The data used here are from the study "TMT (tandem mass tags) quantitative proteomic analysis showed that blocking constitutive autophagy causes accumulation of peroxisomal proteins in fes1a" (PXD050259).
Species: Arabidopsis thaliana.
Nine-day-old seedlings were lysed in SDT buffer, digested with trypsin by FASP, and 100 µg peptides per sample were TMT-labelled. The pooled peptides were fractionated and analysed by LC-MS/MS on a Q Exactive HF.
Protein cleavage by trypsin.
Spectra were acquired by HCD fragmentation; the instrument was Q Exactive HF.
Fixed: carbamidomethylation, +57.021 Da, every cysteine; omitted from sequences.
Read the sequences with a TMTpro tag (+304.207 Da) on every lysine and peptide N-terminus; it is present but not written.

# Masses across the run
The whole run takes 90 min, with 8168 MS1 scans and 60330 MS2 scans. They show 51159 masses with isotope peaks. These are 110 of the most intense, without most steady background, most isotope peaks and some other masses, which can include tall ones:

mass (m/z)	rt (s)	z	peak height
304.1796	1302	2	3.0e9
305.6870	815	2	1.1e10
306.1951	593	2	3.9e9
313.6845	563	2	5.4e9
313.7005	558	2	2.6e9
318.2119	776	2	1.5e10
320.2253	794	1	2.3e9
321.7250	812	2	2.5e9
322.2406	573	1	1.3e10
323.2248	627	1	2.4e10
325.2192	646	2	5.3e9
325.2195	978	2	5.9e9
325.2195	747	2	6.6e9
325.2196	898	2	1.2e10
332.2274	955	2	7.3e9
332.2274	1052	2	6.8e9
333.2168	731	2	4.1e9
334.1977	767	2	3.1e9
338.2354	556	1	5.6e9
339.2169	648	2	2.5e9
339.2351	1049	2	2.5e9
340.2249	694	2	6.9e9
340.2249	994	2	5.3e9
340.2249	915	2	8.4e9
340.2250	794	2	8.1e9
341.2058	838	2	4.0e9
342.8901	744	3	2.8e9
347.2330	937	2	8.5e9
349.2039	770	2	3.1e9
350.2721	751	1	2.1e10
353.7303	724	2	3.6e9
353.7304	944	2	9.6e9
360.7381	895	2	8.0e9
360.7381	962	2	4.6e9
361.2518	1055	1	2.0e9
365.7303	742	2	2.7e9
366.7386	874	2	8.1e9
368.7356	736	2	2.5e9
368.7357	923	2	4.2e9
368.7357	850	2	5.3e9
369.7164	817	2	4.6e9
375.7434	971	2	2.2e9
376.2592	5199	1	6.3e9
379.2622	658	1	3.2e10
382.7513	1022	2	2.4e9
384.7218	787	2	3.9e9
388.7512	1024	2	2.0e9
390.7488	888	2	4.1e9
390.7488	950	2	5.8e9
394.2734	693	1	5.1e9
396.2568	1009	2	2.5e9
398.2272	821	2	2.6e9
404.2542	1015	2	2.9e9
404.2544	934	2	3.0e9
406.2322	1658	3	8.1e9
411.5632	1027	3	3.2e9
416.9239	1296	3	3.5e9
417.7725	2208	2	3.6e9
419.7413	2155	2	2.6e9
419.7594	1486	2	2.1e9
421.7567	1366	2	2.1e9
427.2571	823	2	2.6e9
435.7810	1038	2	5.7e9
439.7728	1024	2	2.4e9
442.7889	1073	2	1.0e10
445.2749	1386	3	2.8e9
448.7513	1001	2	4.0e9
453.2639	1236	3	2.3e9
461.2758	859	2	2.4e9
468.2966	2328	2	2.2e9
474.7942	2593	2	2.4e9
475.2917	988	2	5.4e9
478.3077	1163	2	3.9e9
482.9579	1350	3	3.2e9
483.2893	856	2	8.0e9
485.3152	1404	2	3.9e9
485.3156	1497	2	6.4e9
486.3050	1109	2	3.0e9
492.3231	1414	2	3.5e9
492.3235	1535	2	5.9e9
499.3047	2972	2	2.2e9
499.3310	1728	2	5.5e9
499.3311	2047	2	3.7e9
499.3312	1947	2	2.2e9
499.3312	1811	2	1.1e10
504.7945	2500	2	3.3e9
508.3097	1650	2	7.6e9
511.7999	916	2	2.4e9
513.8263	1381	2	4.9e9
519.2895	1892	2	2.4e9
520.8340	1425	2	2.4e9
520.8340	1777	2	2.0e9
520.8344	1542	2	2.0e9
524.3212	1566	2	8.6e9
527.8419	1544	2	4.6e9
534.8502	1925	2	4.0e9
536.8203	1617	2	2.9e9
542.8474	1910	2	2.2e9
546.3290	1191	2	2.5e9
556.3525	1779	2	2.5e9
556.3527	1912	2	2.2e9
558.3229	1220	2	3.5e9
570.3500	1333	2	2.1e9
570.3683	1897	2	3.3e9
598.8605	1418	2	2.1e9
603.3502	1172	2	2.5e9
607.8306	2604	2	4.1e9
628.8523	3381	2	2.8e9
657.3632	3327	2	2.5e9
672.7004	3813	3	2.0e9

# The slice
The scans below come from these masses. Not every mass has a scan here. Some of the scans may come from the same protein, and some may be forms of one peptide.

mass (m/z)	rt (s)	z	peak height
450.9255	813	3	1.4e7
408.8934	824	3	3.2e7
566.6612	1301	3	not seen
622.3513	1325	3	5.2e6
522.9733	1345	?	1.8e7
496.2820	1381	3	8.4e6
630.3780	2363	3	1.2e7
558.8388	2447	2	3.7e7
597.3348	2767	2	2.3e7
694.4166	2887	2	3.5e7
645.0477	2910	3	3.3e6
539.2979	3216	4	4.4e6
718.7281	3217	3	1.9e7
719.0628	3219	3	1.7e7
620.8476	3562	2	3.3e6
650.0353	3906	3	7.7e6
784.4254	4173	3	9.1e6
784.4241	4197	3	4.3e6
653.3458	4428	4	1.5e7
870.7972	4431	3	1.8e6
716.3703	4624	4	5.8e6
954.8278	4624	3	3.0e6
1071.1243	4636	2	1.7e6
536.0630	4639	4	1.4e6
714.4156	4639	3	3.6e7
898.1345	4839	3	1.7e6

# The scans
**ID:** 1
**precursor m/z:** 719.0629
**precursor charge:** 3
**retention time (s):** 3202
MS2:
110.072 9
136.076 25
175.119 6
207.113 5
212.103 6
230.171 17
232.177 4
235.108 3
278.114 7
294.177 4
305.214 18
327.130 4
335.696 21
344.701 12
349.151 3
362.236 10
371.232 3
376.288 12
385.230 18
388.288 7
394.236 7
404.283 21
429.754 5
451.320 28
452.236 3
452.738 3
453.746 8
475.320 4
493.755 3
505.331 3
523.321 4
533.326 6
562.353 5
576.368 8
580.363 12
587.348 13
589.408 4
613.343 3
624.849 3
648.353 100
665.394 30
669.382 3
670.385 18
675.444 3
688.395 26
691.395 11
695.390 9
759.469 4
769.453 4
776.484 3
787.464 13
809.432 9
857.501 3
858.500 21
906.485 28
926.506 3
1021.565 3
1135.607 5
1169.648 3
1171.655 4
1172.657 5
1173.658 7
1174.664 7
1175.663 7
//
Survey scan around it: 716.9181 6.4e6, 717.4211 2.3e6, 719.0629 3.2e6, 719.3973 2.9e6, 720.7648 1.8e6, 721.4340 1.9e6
Matched peaks:
m/z 906.485: y5+
m/z 451.320: y1+
m/z 688.395: b4+
m/z 136.076: imm Y
m/z 858.500: b6+
m/z 305.214: whole tag
m/z 670.385: b4-H2O+
m/z 587.348: b3+
m/z 787.464: b5+
m/z 580.363: y2+
m/z 362.236: b1+
m/z 809.432: y4+
m/z 695.390: y3+
m/z 453.746: y5++
m/z 1135.607: b8+
m/z 562.353: y2-H2O+
m/z 327.130: int(PND)
m/z 769.453: b5-H2O+
m/z 759.469: a5+
m/z 1021.565: b7+
m/z 349.151: int(AYN)
Sequence: GPQTVAYNLPNDEK via the M+1 peak
ID confidence: 99%
Source protein: Nudix hydrolase 3 (NUDT3, Q8L831)

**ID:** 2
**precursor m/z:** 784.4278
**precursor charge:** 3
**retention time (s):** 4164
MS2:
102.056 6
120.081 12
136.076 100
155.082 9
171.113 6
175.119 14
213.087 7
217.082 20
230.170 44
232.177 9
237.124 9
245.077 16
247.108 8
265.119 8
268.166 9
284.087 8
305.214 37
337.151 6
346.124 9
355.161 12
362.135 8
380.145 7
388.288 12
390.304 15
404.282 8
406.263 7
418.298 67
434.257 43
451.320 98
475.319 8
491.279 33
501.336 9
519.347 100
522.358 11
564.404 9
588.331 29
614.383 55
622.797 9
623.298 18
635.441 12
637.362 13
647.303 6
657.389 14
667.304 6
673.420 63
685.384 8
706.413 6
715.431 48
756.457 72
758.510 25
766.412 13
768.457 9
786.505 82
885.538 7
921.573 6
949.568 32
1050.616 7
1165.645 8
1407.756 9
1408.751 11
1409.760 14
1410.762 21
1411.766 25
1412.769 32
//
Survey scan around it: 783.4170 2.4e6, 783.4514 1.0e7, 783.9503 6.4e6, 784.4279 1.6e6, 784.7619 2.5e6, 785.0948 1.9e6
Matched peaks:
m/z 519.347: b2+
m/z 136.076: imm Y
m/z 451.320: y1+
m/z 786.505: b5+
m/z 418.298: b1+
m/z 673.420: b4+
m/z 614.383: y2+
m/z 715.431: y3+
m/z 305.214: whole tag
m/z 949.568: b6+
m/z 758.510: a5+
m/z 217.082: int(TD)
m/z 245.077: int(DE)
m/z 390.304: a1+
m/z 501.336: b2-H2O+
m/z 237.124: int(YT-CO)
m/z 346.124: int(TDE)
m/z 155.082: int(PG)
m/z 268.166: int(PGL)
m/z 768.457: y4-H2O+
m/z 362.135: int(YTD-H2O)
m/z 265.119: int(YT)
m/z 1165.645: b8+
m/z 247.108: int(YT-H2O)
m/z 1050.616: b7+
m/z 885.538: y5+
m/z 380.145: int(YTD)
m/z 647.303: int(PGLYTD)
m/z 171.113: int(GL)
m/z 102.056: imm E
m/z 921.573: a6+
Sequence: ITPGLYTDEN[+0.9840]GVATYK
ID confidence: 80%
Other possibilities: ITPGLYTDENGVATYK via the M+1 peak - 10%
Deamidation and a 13C precursor both add about 1 Da.
Source protein: Nucleic acid-binding, OB-fold-like protein (At2g40660, Q93VB0)

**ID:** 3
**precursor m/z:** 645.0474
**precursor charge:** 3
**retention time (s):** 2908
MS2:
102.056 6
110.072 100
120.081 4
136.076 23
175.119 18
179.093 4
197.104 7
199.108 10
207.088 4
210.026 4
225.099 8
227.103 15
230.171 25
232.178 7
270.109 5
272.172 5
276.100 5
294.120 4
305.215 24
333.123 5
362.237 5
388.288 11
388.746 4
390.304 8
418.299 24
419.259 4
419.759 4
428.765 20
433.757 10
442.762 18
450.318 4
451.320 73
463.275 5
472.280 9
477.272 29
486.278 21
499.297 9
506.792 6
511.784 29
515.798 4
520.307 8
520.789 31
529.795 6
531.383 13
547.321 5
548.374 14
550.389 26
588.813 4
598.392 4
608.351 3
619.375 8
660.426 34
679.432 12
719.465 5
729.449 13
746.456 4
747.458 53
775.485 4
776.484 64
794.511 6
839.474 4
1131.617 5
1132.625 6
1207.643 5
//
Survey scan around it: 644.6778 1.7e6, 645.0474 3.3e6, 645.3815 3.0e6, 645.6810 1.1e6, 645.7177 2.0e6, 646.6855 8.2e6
Matched peaks:
m/z 110.072: imm H
m/z 451.320: y1+
m/z 776.484: y4+
m/z 747.458: b4+
m/z 660.426: b3+
m/z 520.789: b7-H2O++
m/z 477.272: b6-H2O++
m/z 550.389: y2+
m/z 305.215: whole tag
m/z 418.299: b1+
m/z 486.278: b6++
m/z 442.762: b5++
m/z 227.103: int(PE)
m/z 531.383: b2+
m/z 729.449: b4-H2O+
m/z 679.432: y3+
m/z 433.757: b5-H2O++
m/z 199.108: int(PE-CO)
m/z 225.099: int(SH)
m/z 390.304: a1+
m/z 197.104: int(SH-CO)
m/z 529.795: b7++
m/z 102.056: imm E
m/z 719.465: a4+
m/z 388.746: y4++
m/z 207.088: int(SH-H2O)
Sequence: IIESHSSVPEVK
ID confidence: 99%
Source protein: Exportin-4 (At3g04490, A0A1I9LPW2)

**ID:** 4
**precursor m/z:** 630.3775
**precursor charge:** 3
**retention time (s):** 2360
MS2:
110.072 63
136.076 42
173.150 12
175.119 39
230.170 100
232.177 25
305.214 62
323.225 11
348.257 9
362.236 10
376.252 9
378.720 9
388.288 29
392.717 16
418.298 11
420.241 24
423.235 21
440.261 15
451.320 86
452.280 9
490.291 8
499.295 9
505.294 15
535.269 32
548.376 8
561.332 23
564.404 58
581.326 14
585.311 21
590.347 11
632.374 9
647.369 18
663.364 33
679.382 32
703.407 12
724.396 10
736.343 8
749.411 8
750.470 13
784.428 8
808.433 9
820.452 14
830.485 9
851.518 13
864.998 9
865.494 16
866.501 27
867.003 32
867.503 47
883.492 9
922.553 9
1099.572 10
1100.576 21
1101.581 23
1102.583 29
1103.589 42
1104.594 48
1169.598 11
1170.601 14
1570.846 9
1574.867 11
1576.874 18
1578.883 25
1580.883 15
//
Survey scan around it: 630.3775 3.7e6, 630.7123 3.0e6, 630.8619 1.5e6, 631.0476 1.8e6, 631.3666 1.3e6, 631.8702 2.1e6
Matched peaks:
m/z 451.320: y1+
m/z 305.214: whole tag
m/z 564.404: y2+
m/z 663.364: b7++
m/z 535.269: b2+
m/z 420.241: b1+
m/z 561.332: b5-H2O++
m/z 750.470: y4+
m/z 851.518: y5+
m/z 922.553: y6+
Sequence: DDKATADLK
ID confidence: 99%
Source protein: Nudix hydrolase 3 (NUDT3, Q8L831)

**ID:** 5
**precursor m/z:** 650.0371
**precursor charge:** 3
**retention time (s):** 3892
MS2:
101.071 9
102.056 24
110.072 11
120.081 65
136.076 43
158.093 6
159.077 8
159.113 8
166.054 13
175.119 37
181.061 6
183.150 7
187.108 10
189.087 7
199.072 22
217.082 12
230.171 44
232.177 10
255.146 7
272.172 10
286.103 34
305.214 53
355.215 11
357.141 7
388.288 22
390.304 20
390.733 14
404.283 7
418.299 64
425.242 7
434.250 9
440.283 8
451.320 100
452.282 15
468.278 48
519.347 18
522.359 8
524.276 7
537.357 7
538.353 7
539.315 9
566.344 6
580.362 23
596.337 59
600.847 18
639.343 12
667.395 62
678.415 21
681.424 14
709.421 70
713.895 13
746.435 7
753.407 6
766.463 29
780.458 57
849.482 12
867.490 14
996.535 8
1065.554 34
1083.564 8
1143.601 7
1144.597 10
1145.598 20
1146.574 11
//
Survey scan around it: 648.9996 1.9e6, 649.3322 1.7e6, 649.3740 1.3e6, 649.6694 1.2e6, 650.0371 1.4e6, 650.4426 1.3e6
Matched peaks:
m/z 451.320: y1+
m/z 709.421: b4+
m/z 120.081: imm F
m/z 667.395: y3+
m/z 596.337: b3+
m/z 780.458: b5+
m/z 305.214: whole tag
m/z 1065.554: b8-H2O+
m/z 766.463: y4+
m/z 102.056: imm E
m/z 580.362: y2+
m/z 199.072: int(SE-H2O)
m/z 452.282: b1+
m/z 681.424: a4+
m/z 867.490: b6+
m/z 217.082: int(SE)
m/z 849.482: b6-H2O+
m/z 187.108: int(SV)
m/z 539.315: b2+
m/z 1083.564: b8+
m/z 159.077: int(AS)
m/z 159.113: int(SV-CO)
m/z 996.535: b7+
m/z 189.087: int(SE-CO)
Sequence: FSGIASESVVSEK
ID confidence: 99%
Source protein: SOUL heme-binding family protein (C24_LOCUS10103, A0A5S9X4Z9)

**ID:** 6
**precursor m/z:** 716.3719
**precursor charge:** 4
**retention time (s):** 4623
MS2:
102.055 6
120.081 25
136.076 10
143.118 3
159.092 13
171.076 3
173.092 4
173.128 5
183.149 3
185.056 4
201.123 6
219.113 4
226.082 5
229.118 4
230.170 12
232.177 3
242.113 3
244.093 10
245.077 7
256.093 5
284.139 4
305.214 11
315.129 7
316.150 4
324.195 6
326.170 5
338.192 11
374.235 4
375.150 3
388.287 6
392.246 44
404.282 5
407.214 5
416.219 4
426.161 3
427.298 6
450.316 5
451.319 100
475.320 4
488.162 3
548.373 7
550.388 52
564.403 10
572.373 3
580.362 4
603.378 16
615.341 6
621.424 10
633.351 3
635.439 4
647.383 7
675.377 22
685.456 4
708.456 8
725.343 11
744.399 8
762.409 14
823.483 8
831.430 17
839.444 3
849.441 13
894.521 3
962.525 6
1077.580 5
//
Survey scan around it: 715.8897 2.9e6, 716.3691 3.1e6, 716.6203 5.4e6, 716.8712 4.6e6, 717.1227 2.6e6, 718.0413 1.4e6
Matched peaks:
m/z 451.319: y1+
m/z 550.388: y2+
m/z 392.246: b1+
m/z 120.081: imm F
m/z 675.377: b3+
m/z 831.430: b5-H2O+
m/z 762.409: b4+
m/z 849.441: b5+
m/z 159.092: imm W
m/z 305.214: whole tag
m/z 621.424: y3+
m/z 244.093: int(EN)
m/z 744.399: b4-H2O+
m/z 708.456: y4+
m/z 823.483: y5+
m/z 245.077: int(DE)
m/z 647.383: a3+
m/z 315.129: int(NEA)
m/z 201.123: int(SL)
m/z 102.055: imm E
m/z 962.525: b6+
m/z 173.128: int(SL-CO)
m/z 226.082: int(EN-H2O)
m/z 284.139: int(PW)
m/z 229.118: int(LD)
m/z 316.150: int(SLD)
m/z 219.113: int(AF)
m/z 173.092: int(TA)
m/z 375.150: int(STAD)
m/z 894.521: y6+
m/z 488.162: int(DENE)
Sequence: SPWSSLDENEAFLSTADSAVK
ID confidence: 99%
Source protein: Nudix hydrolase 3 (NUDT3, Q8L831)

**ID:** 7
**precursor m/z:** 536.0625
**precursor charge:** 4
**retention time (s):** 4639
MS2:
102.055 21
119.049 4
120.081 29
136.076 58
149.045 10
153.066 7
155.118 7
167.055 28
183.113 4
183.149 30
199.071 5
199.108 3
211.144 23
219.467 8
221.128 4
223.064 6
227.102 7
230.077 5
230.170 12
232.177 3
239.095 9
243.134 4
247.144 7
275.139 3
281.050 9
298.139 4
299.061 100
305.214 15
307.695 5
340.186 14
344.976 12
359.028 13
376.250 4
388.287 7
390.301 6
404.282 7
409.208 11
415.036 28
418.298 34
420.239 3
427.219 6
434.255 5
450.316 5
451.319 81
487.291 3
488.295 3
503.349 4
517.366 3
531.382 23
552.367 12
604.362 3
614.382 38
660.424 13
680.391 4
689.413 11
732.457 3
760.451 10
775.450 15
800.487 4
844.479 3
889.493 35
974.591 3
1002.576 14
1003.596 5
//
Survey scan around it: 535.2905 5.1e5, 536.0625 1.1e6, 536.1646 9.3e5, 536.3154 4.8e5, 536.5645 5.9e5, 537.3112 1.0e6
Matched peaks:
m/z 451.319: y1+
m/z 136.076: imm Y
m/z 614.382: y2+
m/z 889.493: b5+
m/z 418.298: b1+
m/z 531.382: b2+
m/z 102.055: imm E
m/z 775.450: b4+
m/z 305.214: whole tag
m/z 340.186: int(PLE)
m/z 1002.576: b6+
m/z 660.424: b3+
m/z 427.219: int(PLES)
m/z 390.301: a1+
m/z 307.695: y2++
m/z 800.487: y4+
Sequence: LLEDNLPLESVYK
ID confidence: 99%
Source protein: Nudix hydrolase 3 (NUDT3, Q8L831)

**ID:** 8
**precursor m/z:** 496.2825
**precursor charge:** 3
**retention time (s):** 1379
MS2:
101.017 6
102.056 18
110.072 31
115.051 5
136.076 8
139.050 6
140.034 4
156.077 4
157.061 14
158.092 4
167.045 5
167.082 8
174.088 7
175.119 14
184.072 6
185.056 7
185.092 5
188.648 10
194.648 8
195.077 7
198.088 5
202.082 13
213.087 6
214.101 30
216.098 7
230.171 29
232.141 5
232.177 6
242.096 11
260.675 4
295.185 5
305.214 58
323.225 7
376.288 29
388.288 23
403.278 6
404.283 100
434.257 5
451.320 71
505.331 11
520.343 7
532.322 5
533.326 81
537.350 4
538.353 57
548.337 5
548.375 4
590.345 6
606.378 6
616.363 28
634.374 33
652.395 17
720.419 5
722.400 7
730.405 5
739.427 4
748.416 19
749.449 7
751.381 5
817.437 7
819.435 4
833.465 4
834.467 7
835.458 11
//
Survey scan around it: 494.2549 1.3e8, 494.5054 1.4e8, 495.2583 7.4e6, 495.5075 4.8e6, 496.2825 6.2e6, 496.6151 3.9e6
Matched peaks:
m/z 404.283: b1+
m/z 533.326: b2+
m/z 451.320: y1+
m/z 305.214: whole tag
m/z 538.353: y2+
m/z 634.374: b3+
m/z 376.288: a1+
m/z 616.363: b3-H2O+
m/z 748.416: b4+
m/z 102.056: imm E
m/z 652.395: y3+
m/z 202.082: int(NS)
m/z 505.331: a2+
m/z 174.088: int(NS-CO)
m/z 722.400: y4-NH3+
m/z 520.343: y2-H2O+
m/z 817.437: b5-H2O+
m/z 216.098: int(TN)
m/z 606.378: a3+
m/z 184.072: int(NS-H2O)
m/z 198.088: int(TN-H2O)
m/z 720.419: a4+
m/z 730.405: b4-H2O+
m/z 260.675: y2-H2O++
m/z 739.427: y4+
Sequence: VETNSNSK
ID confidence: 99%
Source protein: Nucleic acid-binding, OB-fold-like protein (At2g40660, Q93VB0)

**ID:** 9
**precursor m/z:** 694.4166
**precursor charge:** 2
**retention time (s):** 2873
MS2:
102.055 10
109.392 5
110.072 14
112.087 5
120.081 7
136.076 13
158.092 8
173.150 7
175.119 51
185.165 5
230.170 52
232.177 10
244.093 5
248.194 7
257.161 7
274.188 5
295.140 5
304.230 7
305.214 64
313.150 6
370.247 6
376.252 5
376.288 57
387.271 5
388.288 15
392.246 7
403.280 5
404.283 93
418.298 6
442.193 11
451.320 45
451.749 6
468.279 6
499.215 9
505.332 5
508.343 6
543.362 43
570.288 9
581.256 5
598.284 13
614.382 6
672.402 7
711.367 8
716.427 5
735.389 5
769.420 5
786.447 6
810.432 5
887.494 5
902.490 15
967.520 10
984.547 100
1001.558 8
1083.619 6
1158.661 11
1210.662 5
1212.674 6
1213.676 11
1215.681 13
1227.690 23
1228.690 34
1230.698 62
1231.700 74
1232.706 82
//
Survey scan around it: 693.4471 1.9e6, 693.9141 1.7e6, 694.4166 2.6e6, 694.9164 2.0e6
Matched peaks:
m/z 984.547: y9+
m/z 404.283: b1+
m/z 305.214: whole tag
m/z 376.288: a1+
m/z 175.119: y1+
m/z 543.362: y5+
m/z 902.490: b6+
m/z 598.284: int(PTNEGV)
m/z 442.193: int(PTNE)
m/z 967.520: y9-NH3+
m/z 102.055: imm E
m/z 499.215: int(PTNEG)
m/z 1001.558: b7+
m/z 158.092: y1-NH3+
m/z 257.161: y2-NH3+
m/z 672.402: y6+
m/z 786.447: y7+
m/z 313.150: int(PTN)
m/z 370.247: y3-NH3+
m/z 716.427: b4+
m/z 112.087: imm R-NH3
m/z 887.494: y8+
m/z 274.188: y2+
m/z 387.271: y3+
m/z 295.140: int(PTN-H2O)
m/z 769.420: y7-NH3+
Sequence: VPTNEGVLVR
ID confidence: 99%
Source protein: Protease Do-like 2, chloroplastic (DEGP2, O82261)

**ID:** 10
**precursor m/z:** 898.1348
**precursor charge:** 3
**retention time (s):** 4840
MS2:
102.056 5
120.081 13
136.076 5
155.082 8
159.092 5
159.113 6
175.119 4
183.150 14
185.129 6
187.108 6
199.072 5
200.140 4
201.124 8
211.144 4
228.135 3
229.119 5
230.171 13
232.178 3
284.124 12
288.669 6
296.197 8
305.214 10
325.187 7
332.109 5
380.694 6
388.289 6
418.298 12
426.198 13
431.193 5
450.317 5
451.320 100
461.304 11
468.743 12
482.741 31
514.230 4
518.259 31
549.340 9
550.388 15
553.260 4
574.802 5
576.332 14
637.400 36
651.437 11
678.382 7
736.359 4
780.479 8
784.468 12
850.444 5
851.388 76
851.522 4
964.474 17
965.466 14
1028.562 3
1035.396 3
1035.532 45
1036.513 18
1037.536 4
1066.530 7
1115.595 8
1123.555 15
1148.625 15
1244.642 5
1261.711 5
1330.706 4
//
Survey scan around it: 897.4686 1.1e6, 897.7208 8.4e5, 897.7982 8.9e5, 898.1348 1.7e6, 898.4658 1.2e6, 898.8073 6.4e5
Matched peaks:
m/z 451.320: y1+
m/z 851.388: b5+
m/z 637.400: y2+
m/z 964.474: b6+
m/z 576.332: b3+
m/z 120.081: imm F
m/z 784.468: y3+
m/z 461.304: b2+
m/z 305.214: whole tag
m/z 102.056: imm E
m/z 159.092: imm W
m/z 332.109: int(SED)
m/z 736.359: b4+
m/z 1330.706: b10-H2O+
Sequence: GVDCDIALLSVESEDFWK via the M+1 peak
ID confidence: 90%
Source protein: Protease Do-like 2, chloroplastic (DEGP2, O82261)

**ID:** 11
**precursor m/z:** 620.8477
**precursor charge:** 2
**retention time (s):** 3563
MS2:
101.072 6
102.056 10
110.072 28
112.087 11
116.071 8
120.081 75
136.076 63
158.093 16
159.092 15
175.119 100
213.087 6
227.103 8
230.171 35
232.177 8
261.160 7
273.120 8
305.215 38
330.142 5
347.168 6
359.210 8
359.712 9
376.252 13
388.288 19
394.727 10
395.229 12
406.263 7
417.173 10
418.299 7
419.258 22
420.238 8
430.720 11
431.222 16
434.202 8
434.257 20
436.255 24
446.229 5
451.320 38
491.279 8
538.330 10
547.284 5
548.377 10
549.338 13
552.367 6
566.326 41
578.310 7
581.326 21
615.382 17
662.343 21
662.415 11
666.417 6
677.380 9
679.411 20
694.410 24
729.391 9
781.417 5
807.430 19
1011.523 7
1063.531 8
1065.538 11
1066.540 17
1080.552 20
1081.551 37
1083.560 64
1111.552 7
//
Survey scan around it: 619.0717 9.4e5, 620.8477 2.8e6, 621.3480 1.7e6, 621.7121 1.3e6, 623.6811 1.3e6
Matched peaks:
m/z 175.119: y1+
m/z 120.081: imm F
m/z 305.215: whole tag
m/z 694.410: b3+
m/z 581.326: b2+
m/z 434.257: b1+
m/z 807.430: y7+
m/z 158.093: y1-NH3+
m/z 112.087: imm R-NH3
m/z 102.056: imm E
m/z 417.173: y4-NH3+
m/z 273.120: y2-NH3+
m/z 434.202: y4+
m/z 406.263: a1+
m/z 347.168: y3+
m/z 666.417: a3+
m/z 330.142: y3-NH3+
m/z 547.284: y5+
Sequence: EFLLSGDR
ID confidence: 90%
Source protein: Probable chlorophyll(ide) b reductase NYC1, chloroplastic (NYC1, Q93ZA0)

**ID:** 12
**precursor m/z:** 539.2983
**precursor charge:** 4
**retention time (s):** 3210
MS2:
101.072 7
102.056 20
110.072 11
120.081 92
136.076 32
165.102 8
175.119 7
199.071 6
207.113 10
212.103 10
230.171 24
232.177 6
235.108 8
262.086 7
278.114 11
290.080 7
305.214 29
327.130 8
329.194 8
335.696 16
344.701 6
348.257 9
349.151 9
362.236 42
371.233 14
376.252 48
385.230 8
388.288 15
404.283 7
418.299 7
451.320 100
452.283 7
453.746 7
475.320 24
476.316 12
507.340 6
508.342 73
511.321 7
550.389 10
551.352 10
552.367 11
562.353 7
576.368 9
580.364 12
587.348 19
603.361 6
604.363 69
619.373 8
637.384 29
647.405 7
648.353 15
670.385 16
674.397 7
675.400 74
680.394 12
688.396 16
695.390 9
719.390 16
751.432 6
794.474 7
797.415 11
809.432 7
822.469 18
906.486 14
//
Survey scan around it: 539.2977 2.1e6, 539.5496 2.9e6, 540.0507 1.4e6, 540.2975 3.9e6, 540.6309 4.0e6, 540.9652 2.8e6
Matched peaks:
m/z 451.320: y1+
m/z 362.236: b1+
m/z 136.076: imm Y
m/z 305.214: whole tag
m/z 102.056: imm E
m/z 587.348: b3+
m/z 670.385: b4-H2O+
m/z 688.396: b4+
m/z 906.486: y5+
m/z 580.364: y2+
m/z 349.151: int(AYN)
m/z 695.390: y3+
m/z 327.130: int(PND)
m/z 453.746: y5++
m/z 562.353: y2-H2O+
m/z 809.432: y4+
m/z 101.072: imm Q
Sequence: GPQTVAYNLPNDEK
ID confidence: 99%
Source protein: Nudix hydrolase 3 (NUDT3, Q8L831)
Probable second peptide in the scan: AVEAFCEGK (3+), giving b2+ 475.320, y2+ 508.342, b3+ 604.363, y3+ 637.384, b4+ 675.400, y4+ 797.415, b5+ 822.469

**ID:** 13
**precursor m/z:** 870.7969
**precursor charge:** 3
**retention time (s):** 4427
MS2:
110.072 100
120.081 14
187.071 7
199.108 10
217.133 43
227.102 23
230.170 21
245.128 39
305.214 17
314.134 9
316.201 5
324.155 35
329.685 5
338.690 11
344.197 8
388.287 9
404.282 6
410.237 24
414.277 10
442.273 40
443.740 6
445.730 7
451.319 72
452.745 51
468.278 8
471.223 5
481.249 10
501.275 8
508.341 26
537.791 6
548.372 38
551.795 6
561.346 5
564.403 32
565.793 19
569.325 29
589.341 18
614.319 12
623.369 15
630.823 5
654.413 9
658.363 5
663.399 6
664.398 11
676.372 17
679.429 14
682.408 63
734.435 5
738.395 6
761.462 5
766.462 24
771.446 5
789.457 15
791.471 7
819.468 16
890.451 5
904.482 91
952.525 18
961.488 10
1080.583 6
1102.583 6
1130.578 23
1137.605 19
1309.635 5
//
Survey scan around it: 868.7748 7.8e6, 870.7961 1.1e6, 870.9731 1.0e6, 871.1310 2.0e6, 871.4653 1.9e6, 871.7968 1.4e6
Matched peaks:
m/z 110.072: imm H
m/z 904.482: b5+
m/z 451.319: y1+
m/z 452.745: b5++
m/z 217.133: int(PF-CO)
m/z 442.273: b1+
m/z 245.128: int(PF)
m/z 324.155: int(PEP)
m/z 564.403: y2+
m/z 766.462: y4+
m/z 227.102: int(PE)
m/z 1130.578: b7+
m/z 1137.605: y9+
m/z 565.793: b7++
m/z 952.525: y6+
m/z 589.341: b2+
m/z 305.214: whole tag
m/z 676.372: b3+
m/z 789.457: b4+
m/z 120.081: imm F
m/z 679.429: y3+
m/z 614.319: b8++
m/z 338.690: b3++
m/z 414.277: a1+
m/z 199.108: int(PE-CO)
m/z 501.275: b6++
m/z 344.197: int(PFV)
m/z 187.071: int(GE)
m/z 1080.583: y8+
m/z 1102.583: a7+
m/z 443.740: b5-H2O++
m/z 761.462: a4+
m/z 771.446: b4-H2O+
m/z 561.346: a2+
m/z 329.685: b3-H2O++
m/z 471.223: int(PEPF)
m/z 658.363: b3-H2O+
Sequence: HFSLDPEPFVGGAGESDIK
ID confidence: 99%
Source protein: Nucleic acid-binding, OB-fold-like protein (At2g40660, Q93VB0)

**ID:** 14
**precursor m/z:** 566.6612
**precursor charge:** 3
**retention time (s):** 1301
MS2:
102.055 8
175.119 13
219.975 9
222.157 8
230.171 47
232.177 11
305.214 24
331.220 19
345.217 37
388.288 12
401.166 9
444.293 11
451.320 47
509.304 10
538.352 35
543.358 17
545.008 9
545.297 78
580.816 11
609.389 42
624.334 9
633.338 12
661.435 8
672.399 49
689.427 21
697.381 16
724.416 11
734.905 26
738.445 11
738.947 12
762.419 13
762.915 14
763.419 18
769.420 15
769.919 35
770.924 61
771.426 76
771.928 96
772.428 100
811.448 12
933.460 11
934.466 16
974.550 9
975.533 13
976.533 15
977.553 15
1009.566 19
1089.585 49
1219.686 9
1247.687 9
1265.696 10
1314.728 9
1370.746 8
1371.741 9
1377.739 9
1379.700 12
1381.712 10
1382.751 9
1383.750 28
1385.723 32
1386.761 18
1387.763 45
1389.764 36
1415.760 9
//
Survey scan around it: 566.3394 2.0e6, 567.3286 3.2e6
Matched peaks:
m/z 545.297: b7++
m/z 1089.585: b7+
m/z 672.399: b3-NH3+
m/z 451.320: y1+
m/z 609.389: y3+
m/z 345.217: b3++
m/z 538.352: y2+
m/z 305.214: whole tag
m/z 689.427: b3+
m/z 543.358: b2-NH3+
m/z 811.448: y5+
m/z 580.816: b8++
m/z 724.416: y4+
m/z 624.334: b9++
m/z 401.166: int(PTSD)
m/z 661.435: a3+
m/z 102.055: imm E
Sequence: RVEPTSDASK
ID confidence: 99%
Source protein: Protease Do-like 2, chloroplastic (DEGP2, O82261)

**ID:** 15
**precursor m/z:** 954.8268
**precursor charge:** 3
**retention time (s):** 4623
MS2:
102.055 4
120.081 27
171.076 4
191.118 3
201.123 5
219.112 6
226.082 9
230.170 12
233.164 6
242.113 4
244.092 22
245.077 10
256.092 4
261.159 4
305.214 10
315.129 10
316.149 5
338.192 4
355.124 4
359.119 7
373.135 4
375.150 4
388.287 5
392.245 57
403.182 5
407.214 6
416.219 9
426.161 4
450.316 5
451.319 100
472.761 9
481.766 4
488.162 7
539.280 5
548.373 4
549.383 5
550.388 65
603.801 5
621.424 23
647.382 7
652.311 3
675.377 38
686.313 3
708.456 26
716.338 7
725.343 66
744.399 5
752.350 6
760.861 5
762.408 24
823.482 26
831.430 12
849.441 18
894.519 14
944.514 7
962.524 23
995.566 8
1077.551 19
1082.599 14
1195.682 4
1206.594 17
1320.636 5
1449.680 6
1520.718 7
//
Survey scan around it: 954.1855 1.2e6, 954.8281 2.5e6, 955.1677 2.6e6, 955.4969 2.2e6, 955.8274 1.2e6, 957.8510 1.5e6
Same neutral mass as scan 6, in a different charge state and at about the same time. Recurring here: that scan's b5+, b6+, y1+, y2+, y3+, y4+, y5+ and y6+.
Matched peaks:
m/z 451.319: y1+
m/z 550.388: y2+
m/z 392.245: b1+
m/z 675.377: b3+
m/z 120.081: imm F
m/z 823.482: y5+
m/z 708.456: y4+
m/z 762.408: b4+
m/z 962.524: b6+
m/z 621.424: y3+
m/z 244.092: int(EN)
m/z 1077.551: b7+
m/z 849.441: b5+
m/z 1206.594: b8+
m/z 894.519: y6+
m/z 1082.599: y8+
m/z 831.430: b5-H2O+
m/z 245.077: int(DE)
m/z 315.129: int(NEA)
m/z 305.214: whole tag
m/z 226.082: int(EN-H2O)
m/z 995.566: y7+
m/z 488.162: int(DENE)
m/z 359.119: int(DEN)
m/z 1520.718: b11+
m/z 944.514: b6-H2O+
m/z 647.382: a3+
m/z 1449.680: b10+
m/z 219.112: int(AF)
m/z 233.164: int(FL-CO)
m/z 744.399: b4-H2O+
m/z 316.149: int(SLD)
m/z 403.182: int(SSLD)
m/z 201.123: int(SL)
m/z 1320.636: b9+
m/z 373.135: int(ENE)
m/z 261.159: int(FL)
m/z 355.124: int(ENE-H2O)
m/z 1195.682: y9+
m/z 375.150: int(STAD)
m/z 102.055: imm E
m/z 686.313: int(PWSSLD)
m/z 191.118: int(AF-CO)
Sequence: SPWSSLDENEAFLSTADSAVK
ID confidence: 99%
Source protein: Nudix hydrolase 3 (NUDT3, Q8L831)

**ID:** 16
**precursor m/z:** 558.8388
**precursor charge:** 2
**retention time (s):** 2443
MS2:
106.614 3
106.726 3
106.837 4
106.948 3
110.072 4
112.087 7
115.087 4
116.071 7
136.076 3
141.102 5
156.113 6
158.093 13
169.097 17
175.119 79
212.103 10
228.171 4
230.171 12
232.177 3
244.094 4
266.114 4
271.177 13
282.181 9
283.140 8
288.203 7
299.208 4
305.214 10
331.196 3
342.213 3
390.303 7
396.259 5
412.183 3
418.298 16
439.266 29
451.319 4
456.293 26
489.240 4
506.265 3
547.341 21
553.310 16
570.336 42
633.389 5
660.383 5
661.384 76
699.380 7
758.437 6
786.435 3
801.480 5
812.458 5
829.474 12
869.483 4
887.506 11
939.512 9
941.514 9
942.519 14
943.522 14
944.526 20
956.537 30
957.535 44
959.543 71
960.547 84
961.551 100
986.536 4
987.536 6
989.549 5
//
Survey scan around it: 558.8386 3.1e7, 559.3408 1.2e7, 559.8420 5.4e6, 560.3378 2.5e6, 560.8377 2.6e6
Matched peaks:
m/z 175.119: y1+
m/z 661.384: b3+
m/z 570.336: y5+
m/z 439.266: y4-NH3+
m/z 456.293: y4+
m/z 547.341: b2+
m/z 418.298: b1+
m/z 553.310: y5-NH3+
m/z 158.093: y1-NH3+
m/z 271.177: y2-NH3+
m/z 829.474: b5+
m/z 305.214: whole tag
m/z 282.181: int(PAL)
m/z 283.140: int(NPA)
m/z 112.087: imm R-NH3
m/z 699.380: y6+
m/z 288.203: y2+
m/z 390.303: a1+
m/z 758.437: b4+
m/z 633.389: a3+
m/z 801.480: a5+
m/z 412.183: int(ENPA)
m/z 342.213: y3-NH3+
Sequence: LENPALR
ID confidence: 99%
Source protein: Protease Do-like 2, chloroplastic (DEGP2, O82261)

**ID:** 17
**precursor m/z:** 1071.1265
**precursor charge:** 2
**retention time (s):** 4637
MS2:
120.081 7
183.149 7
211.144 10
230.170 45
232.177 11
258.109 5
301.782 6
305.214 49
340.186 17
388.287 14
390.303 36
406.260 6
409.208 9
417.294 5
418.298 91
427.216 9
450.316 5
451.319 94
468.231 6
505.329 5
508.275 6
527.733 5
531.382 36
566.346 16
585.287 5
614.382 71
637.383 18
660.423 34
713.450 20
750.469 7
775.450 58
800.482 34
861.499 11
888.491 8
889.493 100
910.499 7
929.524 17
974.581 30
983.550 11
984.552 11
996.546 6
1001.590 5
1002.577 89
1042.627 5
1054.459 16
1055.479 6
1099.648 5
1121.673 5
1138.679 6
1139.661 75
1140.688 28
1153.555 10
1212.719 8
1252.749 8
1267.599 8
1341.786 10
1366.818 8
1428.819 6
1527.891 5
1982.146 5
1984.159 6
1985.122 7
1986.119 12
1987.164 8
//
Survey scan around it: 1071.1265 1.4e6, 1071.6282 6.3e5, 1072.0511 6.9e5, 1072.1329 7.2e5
Same neutral mass as scan 7, at another charge and at about the same time. Recurring here: scan 7's b2+, b3+, b4+, b5+, b6+, y1+, y2+ and y4+.
Matched peaks:
m/z 889.493: b5+
m/z 451.319: y1+
m/z 418.298: b1+
m/z 1002.577: b6+
m/z 1139.661: y7+
m/z 614.382: y2+
m/z 775.450: b4+
m/z 305.214: whole tag
m/z 390.303: a1+
m/z 531.382: b2+
m/z 800.482: y4+
m/z 660.423: b3+
m/z 974.581: a6+
m/z 713.450: y3+
m/z 929.524: y5+
m/z 340.186: int(PLE)
m/z 861.499: a5+
m/z 211.144: int(LP)
m/z 427.216: int(PLES)
m/z 1212.719: b8+
m/z 1252.749: y8+
m/z 183.149: int(LP-CO)
Sequence: LLEDNLPLESVYK
ID confidence: 99%
Source protein: Nudix hydrolase 3 (NUDT3, Q8L831)

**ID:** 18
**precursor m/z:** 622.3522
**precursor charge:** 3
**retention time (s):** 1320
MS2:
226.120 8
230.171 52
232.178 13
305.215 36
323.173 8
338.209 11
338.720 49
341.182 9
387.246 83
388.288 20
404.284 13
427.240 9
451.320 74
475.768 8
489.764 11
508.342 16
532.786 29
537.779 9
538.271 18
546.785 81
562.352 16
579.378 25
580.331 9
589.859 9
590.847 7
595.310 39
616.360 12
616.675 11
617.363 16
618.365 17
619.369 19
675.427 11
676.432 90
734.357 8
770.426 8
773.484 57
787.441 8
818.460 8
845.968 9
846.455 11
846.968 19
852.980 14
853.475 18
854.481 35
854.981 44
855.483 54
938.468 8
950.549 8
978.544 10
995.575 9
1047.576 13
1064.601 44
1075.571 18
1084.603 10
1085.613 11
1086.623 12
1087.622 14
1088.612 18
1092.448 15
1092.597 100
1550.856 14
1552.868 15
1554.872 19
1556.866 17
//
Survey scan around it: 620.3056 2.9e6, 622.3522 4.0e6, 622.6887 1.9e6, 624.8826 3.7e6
Matched peaks:
m/z 676.432: y3+
m/z 387.246: y4++
m/z 546.785: b7++
m/z 451.320: y1+
m/z 773.484: y4+
m/z 338.720: y3++
m/z 595.310: b8++
m/z 305.215: whole tag
m/z 579.378: y2+
m/z 538.271: b7-NH3++
m/z 562.352: y2-NH3+
m/z 404.284: b1+
m/z 338.209: b3++
m/z 616.675: precursor-NH3+++
m/z 489.764: b6++
m/z 537.779: b7-H2O++
m/z 323.173: int(PPQ)
m/z 226.120: int(PQ)
Sequence: VRDESSNPPQK
ID confidence: 90%
Source protein: Protease Do-like 2, chloroplastic (DEGP2, O82261)

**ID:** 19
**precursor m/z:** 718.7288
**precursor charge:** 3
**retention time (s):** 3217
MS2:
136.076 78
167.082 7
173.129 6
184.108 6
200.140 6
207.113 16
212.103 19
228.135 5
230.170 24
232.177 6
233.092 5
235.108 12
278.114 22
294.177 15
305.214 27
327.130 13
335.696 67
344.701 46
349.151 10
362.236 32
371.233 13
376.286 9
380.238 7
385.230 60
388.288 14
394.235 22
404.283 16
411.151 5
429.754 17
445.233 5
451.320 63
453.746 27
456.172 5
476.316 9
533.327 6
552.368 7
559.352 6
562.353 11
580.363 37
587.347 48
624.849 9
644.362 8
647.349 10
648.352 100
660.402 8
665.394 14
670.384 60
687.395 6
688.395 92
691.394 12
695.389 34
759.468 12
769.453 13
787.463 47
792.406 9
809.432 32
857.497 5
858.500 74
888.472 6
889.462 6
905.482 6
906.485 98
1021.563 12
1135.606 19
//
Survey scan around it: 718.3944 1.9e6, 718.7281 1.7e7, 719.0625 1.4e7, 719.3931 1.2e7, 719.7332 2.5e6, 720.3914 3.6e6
Same neutral mass as scan 12, at another charge and at about the same time. The peaks in common include that scan's b3+, b4+, y1+, y2+, y3+, y4+, y5+ and y5++.
Matched peaks:
m/z 906.485: y5+
m/z 688.395: b4+
m/z 136.076: imm Y
m/z 858.500: b6+
m/z 451.320: y1+
m/z 670.384: b4-H2O+
m/z 587.347: b3+
m/z 787.463: b5+
m/z 580.363: y2+
m/z 695.389: y3+
m/z 809.432: y4+
m/z 362.236: b1+
m/z 305.214: whole tag
m/z 453.746: y5++
m/z 278.114: int(YN)
m/z 212.103: int(PN)
m/z 1135.606: b8+
m/z 207.113: int(AY-CO)
m/z 769.453: b5-H2O+
m/z 327.130: int(PND)
m/z 1021.563: b7+
m/z 235.108: int(AY)
m/z 759.468: a5+
m/z 562.353: y2-H2O+
m/z 349.151: int(AYN)
m/z 792.406: y4-NH3+
m/z 660.402: a4+
m/z 559.352: a3+
m/z 889.462: y5-NH3+
m/z 200.140: int(NL-CO)
m/z 888.472: y5-H2O+
m/z 184.108: int(PN-CO)
m/z 228.135: int(NL)
m/z 445.233: y5-NH3++
m/z 456.172: int(PNDE)
Sequence: GPQTVAYNLPNDEK
ID confidence: 99%
Source protein: Nudix hydrolase 3 (NUDT3, Q8L831)

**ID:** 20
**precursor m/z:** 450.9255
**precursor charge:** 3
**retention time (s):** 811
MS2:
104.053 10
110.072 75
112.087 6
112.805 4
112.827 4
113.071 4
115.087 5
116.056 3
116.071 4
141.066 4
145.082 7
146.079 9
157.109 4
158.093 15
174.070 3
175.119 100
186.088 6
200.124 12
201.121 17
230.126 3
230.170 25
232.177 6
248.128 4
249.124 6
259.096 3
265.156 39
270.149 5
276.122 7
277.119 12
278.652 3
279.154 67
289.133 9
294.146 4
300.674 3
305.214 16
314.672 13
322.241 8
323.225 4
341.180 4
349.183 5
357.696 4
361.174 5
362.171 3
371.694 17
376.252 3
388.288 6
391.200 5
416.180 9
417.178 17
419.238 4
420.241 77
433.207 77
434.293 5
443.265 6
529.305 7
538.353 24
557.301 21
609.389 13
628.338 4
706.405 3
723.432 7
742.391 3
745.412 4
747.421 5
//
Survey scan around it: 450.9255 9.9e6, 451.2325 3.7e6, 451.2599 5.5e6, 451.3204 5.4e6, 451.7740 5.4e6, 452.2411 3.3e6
Matched peaks:
m/z 420.241: b1+
m/z 110.072: imm H
m/z 279.154: b2++
m/z 538.353: y2+
m/z 557.301: b2+
m/z 371.694: b4++
m/z 305.214: whole tag
m/z 314.672: b3++
m/z 609.389: y3+
m/z 723.432: y4+
m/z 529.305: a2+
m/z 270.149: b2-H2O++
m/z 434.293: y1-NH3+
m/z 628.338: b3+
m/z 706.405: y4-NH3+
Sequence: DHANASK
ID confidence: 98%
Source protein: Nudix hydrolase 3 (NUDT3, Q8L831)

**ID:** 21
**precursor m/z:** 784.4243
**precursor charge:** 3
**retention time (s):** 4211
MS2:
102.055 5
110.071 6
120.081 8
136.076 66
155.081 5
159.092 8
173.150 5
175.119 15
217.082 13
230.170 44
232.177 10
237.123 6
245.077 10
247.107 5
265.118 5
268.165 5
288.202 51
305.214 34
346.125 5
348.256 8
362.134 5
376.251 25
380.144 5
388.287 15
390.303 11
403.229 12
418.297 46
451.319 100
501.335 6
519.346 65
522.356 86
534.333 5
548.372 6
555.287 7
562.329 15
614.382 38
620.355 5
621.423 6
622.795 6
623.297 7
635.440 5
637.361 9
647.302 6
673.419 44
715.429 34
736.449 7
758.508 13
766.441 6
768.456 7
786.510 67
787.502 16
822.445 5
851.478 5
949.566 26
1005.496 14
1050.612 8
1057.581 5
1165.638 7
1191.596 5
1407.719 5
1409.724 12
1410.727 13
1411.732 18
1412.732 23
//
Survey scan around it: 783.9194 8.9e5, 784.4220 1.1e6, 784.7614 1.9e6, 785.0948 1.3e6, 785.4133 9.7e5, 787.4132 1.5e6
Matched peaks:
m/z 451.319: y1+
m/z 786.510: b5+
m/z 136.076: imm Y
m/z 519.346: b2+
m/z 418.297: b1+
m/z 673.419: b4+
m/z 614.382: y2+
m/z 715.429: y3+
m/z 305.214: whole tag
m/z 949.566: b6+
m/z 217.082: int(TD)
m/z 758.508: a5+
m/z 390.303: a1+
m/z 245.077: int(DE)
m/z 1050.612: b7+
m/z 1165.638: b8+
m/z 768.456: y4-H2O+
m/z 237.123: int(YT-CO)
m/z 647.302: int(PGLYTD)
m/z 501.335: b2-H2O+
m/z 380.144: int(YTD)
m/z 155.081: int(PG)
m/z 247.107: int(YT-H2O)
m/z 362.134: int(YTD-H2O)
m/z 102.055: imm E
m/z 265.118: int(YT)
m/z 346.125: int(TDE)
m/z 1057.581: y7+
m/z 268.165: int(PGL)
Sequence: ITPGLYTDEN[+0.9840]GVATYK
ID confidence: 90%
Source protein: Nucleic acid-binding, OB-fold-like protein (At2g40660, Q93VB0)

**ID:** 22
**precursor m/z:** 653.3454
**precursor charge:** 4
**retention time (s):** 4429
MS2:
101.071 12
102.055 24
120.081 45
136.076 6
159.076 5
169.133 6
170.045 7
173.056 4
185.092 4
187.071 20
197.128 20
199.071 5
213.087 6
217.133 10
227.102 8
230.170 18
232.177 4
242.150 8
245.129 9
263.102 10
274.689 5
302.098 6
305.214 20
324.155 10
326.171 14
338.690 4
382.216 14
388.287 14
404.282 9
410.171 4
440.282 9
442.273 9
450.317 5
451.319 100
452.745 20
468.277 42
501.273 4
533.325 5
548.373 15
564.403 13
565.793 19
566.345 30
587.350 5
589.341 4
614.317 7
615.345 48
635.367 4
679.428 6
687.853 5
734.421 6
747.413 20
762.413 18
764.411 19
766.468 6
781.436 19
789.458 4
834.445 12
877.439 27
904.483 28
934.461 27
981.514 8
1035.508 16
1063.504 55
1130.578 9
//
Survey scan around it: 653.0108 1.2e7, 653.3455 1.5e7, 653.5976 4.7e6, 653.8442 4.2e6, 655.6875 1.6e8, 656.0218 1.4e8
Same neutral mass as scan 13, in a different charge state and at about the same time. The peaks in common include scan 13's b6++, b7+, b7++, b8++, y1+, y2+, y3+ and y4+.
Matched peaks:
m/z 451.319: y1+
m/z 120.081: imm F
m/z 904.483: b5+
m/z 102.055: imm E
m/z 305.214: whole tag
m/z 452.745: b5++
m/z 565.793: b7++
m/z 326.171: int(LDP)
m/z 564.403: y2+
m/z 324.155: int(PEP)
m/z 442.273: b1+
m/z 1130.578: b7+
m/z 614.317: b8++
m/z 766.468: y4+
m/z 679.428: y3+
m/z 687.853: b9++
m/z 589.341: b2+
m/z 789.458: b4+
m/z 338.690: b3++
m/z 501.273: b6++
Sequence: HFSLDPEPFVGGAGESDIK
ID confidence: 99%
Source protein: Nucleic acid-binding, OB-fold-like protein (At2g40660, Q93VB0)
Probable second peptide in the scan: YFFDGEIQSDK (3+), giving y2+ 566.345, b2+ 615.345, b3+ 762.413, y4+ 781.436, b4+ 877.439, b5+ 934.461, b6+ 1063.504

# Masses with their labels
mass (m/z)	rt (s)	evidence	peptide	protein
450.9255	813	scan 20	DHANASK	NUDT3
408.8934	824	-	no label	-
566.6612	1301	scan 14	RVEPTSDASK	DEGP2
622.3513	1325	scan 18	VRDESSNPPQK	DEGP2
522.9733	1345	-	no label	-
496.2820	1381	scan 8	VETNSNSK	Nucleic acid-binding, OB-fold-like protein (Q93VB0)
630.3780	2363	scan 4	DDKATADLK	NUDT3
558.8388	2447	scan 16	LENPALR	DEGP2
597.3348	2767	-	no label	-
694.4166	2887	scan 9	VPTNEGVLVR	DEGP2
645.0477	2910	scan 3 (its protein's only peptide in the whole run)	IIESHSSVPEVK	Exportin-4 (A0A1I9LPW2) (rests on one peptide)
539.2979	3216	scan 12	GPQTVAYNLPNDEK	NUDT3
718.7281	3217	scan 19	GPQTVAYNLPNDEK	NUDT3
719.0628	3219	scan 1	GPQTVAYNLPNDEK via the M+1 peak	NUDT3
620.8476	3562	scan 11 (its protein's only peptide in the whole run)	EFLLSGDR	NYC1 (rests on one peptide)
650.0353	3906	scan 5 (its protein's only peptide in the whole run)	FSGIASESVVSEK	SOUL heme-binding family protein (A0A5S9X4Z9) (rests on one peptide)
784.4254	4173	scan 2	ITPGLYTDEN[+0.9840]GVATYK (uncertain)	Nucleic acid-binding, OB-fold-like protein (Q93VB0)
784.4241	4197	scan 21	ITPGLYTDEN[+0.9840]GVATYK	Nucleic acid-binding, OB-fold-like protein (Q93VB0)
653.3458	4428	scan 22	HFSLDPEPFVGGAGESDIK	Nucleic acid-binding, OB-fold-like protein (Q93VB0)
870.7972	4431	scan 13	HFSLDPEPFVGGAGESDIK	Nucleic acid-binding, OB-fold-like protein (Q93VB0)
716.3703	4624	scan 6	SPWSSLDENEAFLSTADSAVK	NUDT3
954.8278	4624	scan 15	SPWSSLDENEAFLSTADSAVK	NUDT3
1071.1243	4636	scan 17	LLEDNLPLESVYK	NUDT3
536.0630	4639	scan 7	LLEDNLPLESVYK	NUDT3
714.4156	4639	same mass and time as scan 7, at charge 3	LLEDNLPLESVYK	NUDT3
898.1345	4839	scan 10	GVDCDIALLSVESEDFWK via the M+1 peak	DEGP2

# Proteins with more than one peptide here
- Scans 1, 4, 6, 7, 12, 15, 17, 19 and 20: 5 peptides of Nudix hydrolase 3 (NUDT3, Q8L831). These scans cover residues 255-261, 275-295, 477-485, 493-505 and 528-541 of its 772 residues.
- Scans 2, 8, 13, 21 and 22: 3 peptides of Nucleic acid-binding, OB-fold-like protein (At2g40660, Q93VB0). These scans cover residues 16-34, 163-170 and 353-368 of its 389 residues.
- Scans 9, 10, 14, 16 and 18: 5 peptides of Protease Do-like 2, chloroplastic (DEGP2, O82261). These scans cover residues 68-78, 186-203, 330-336 and 341-360 of its 607 residues.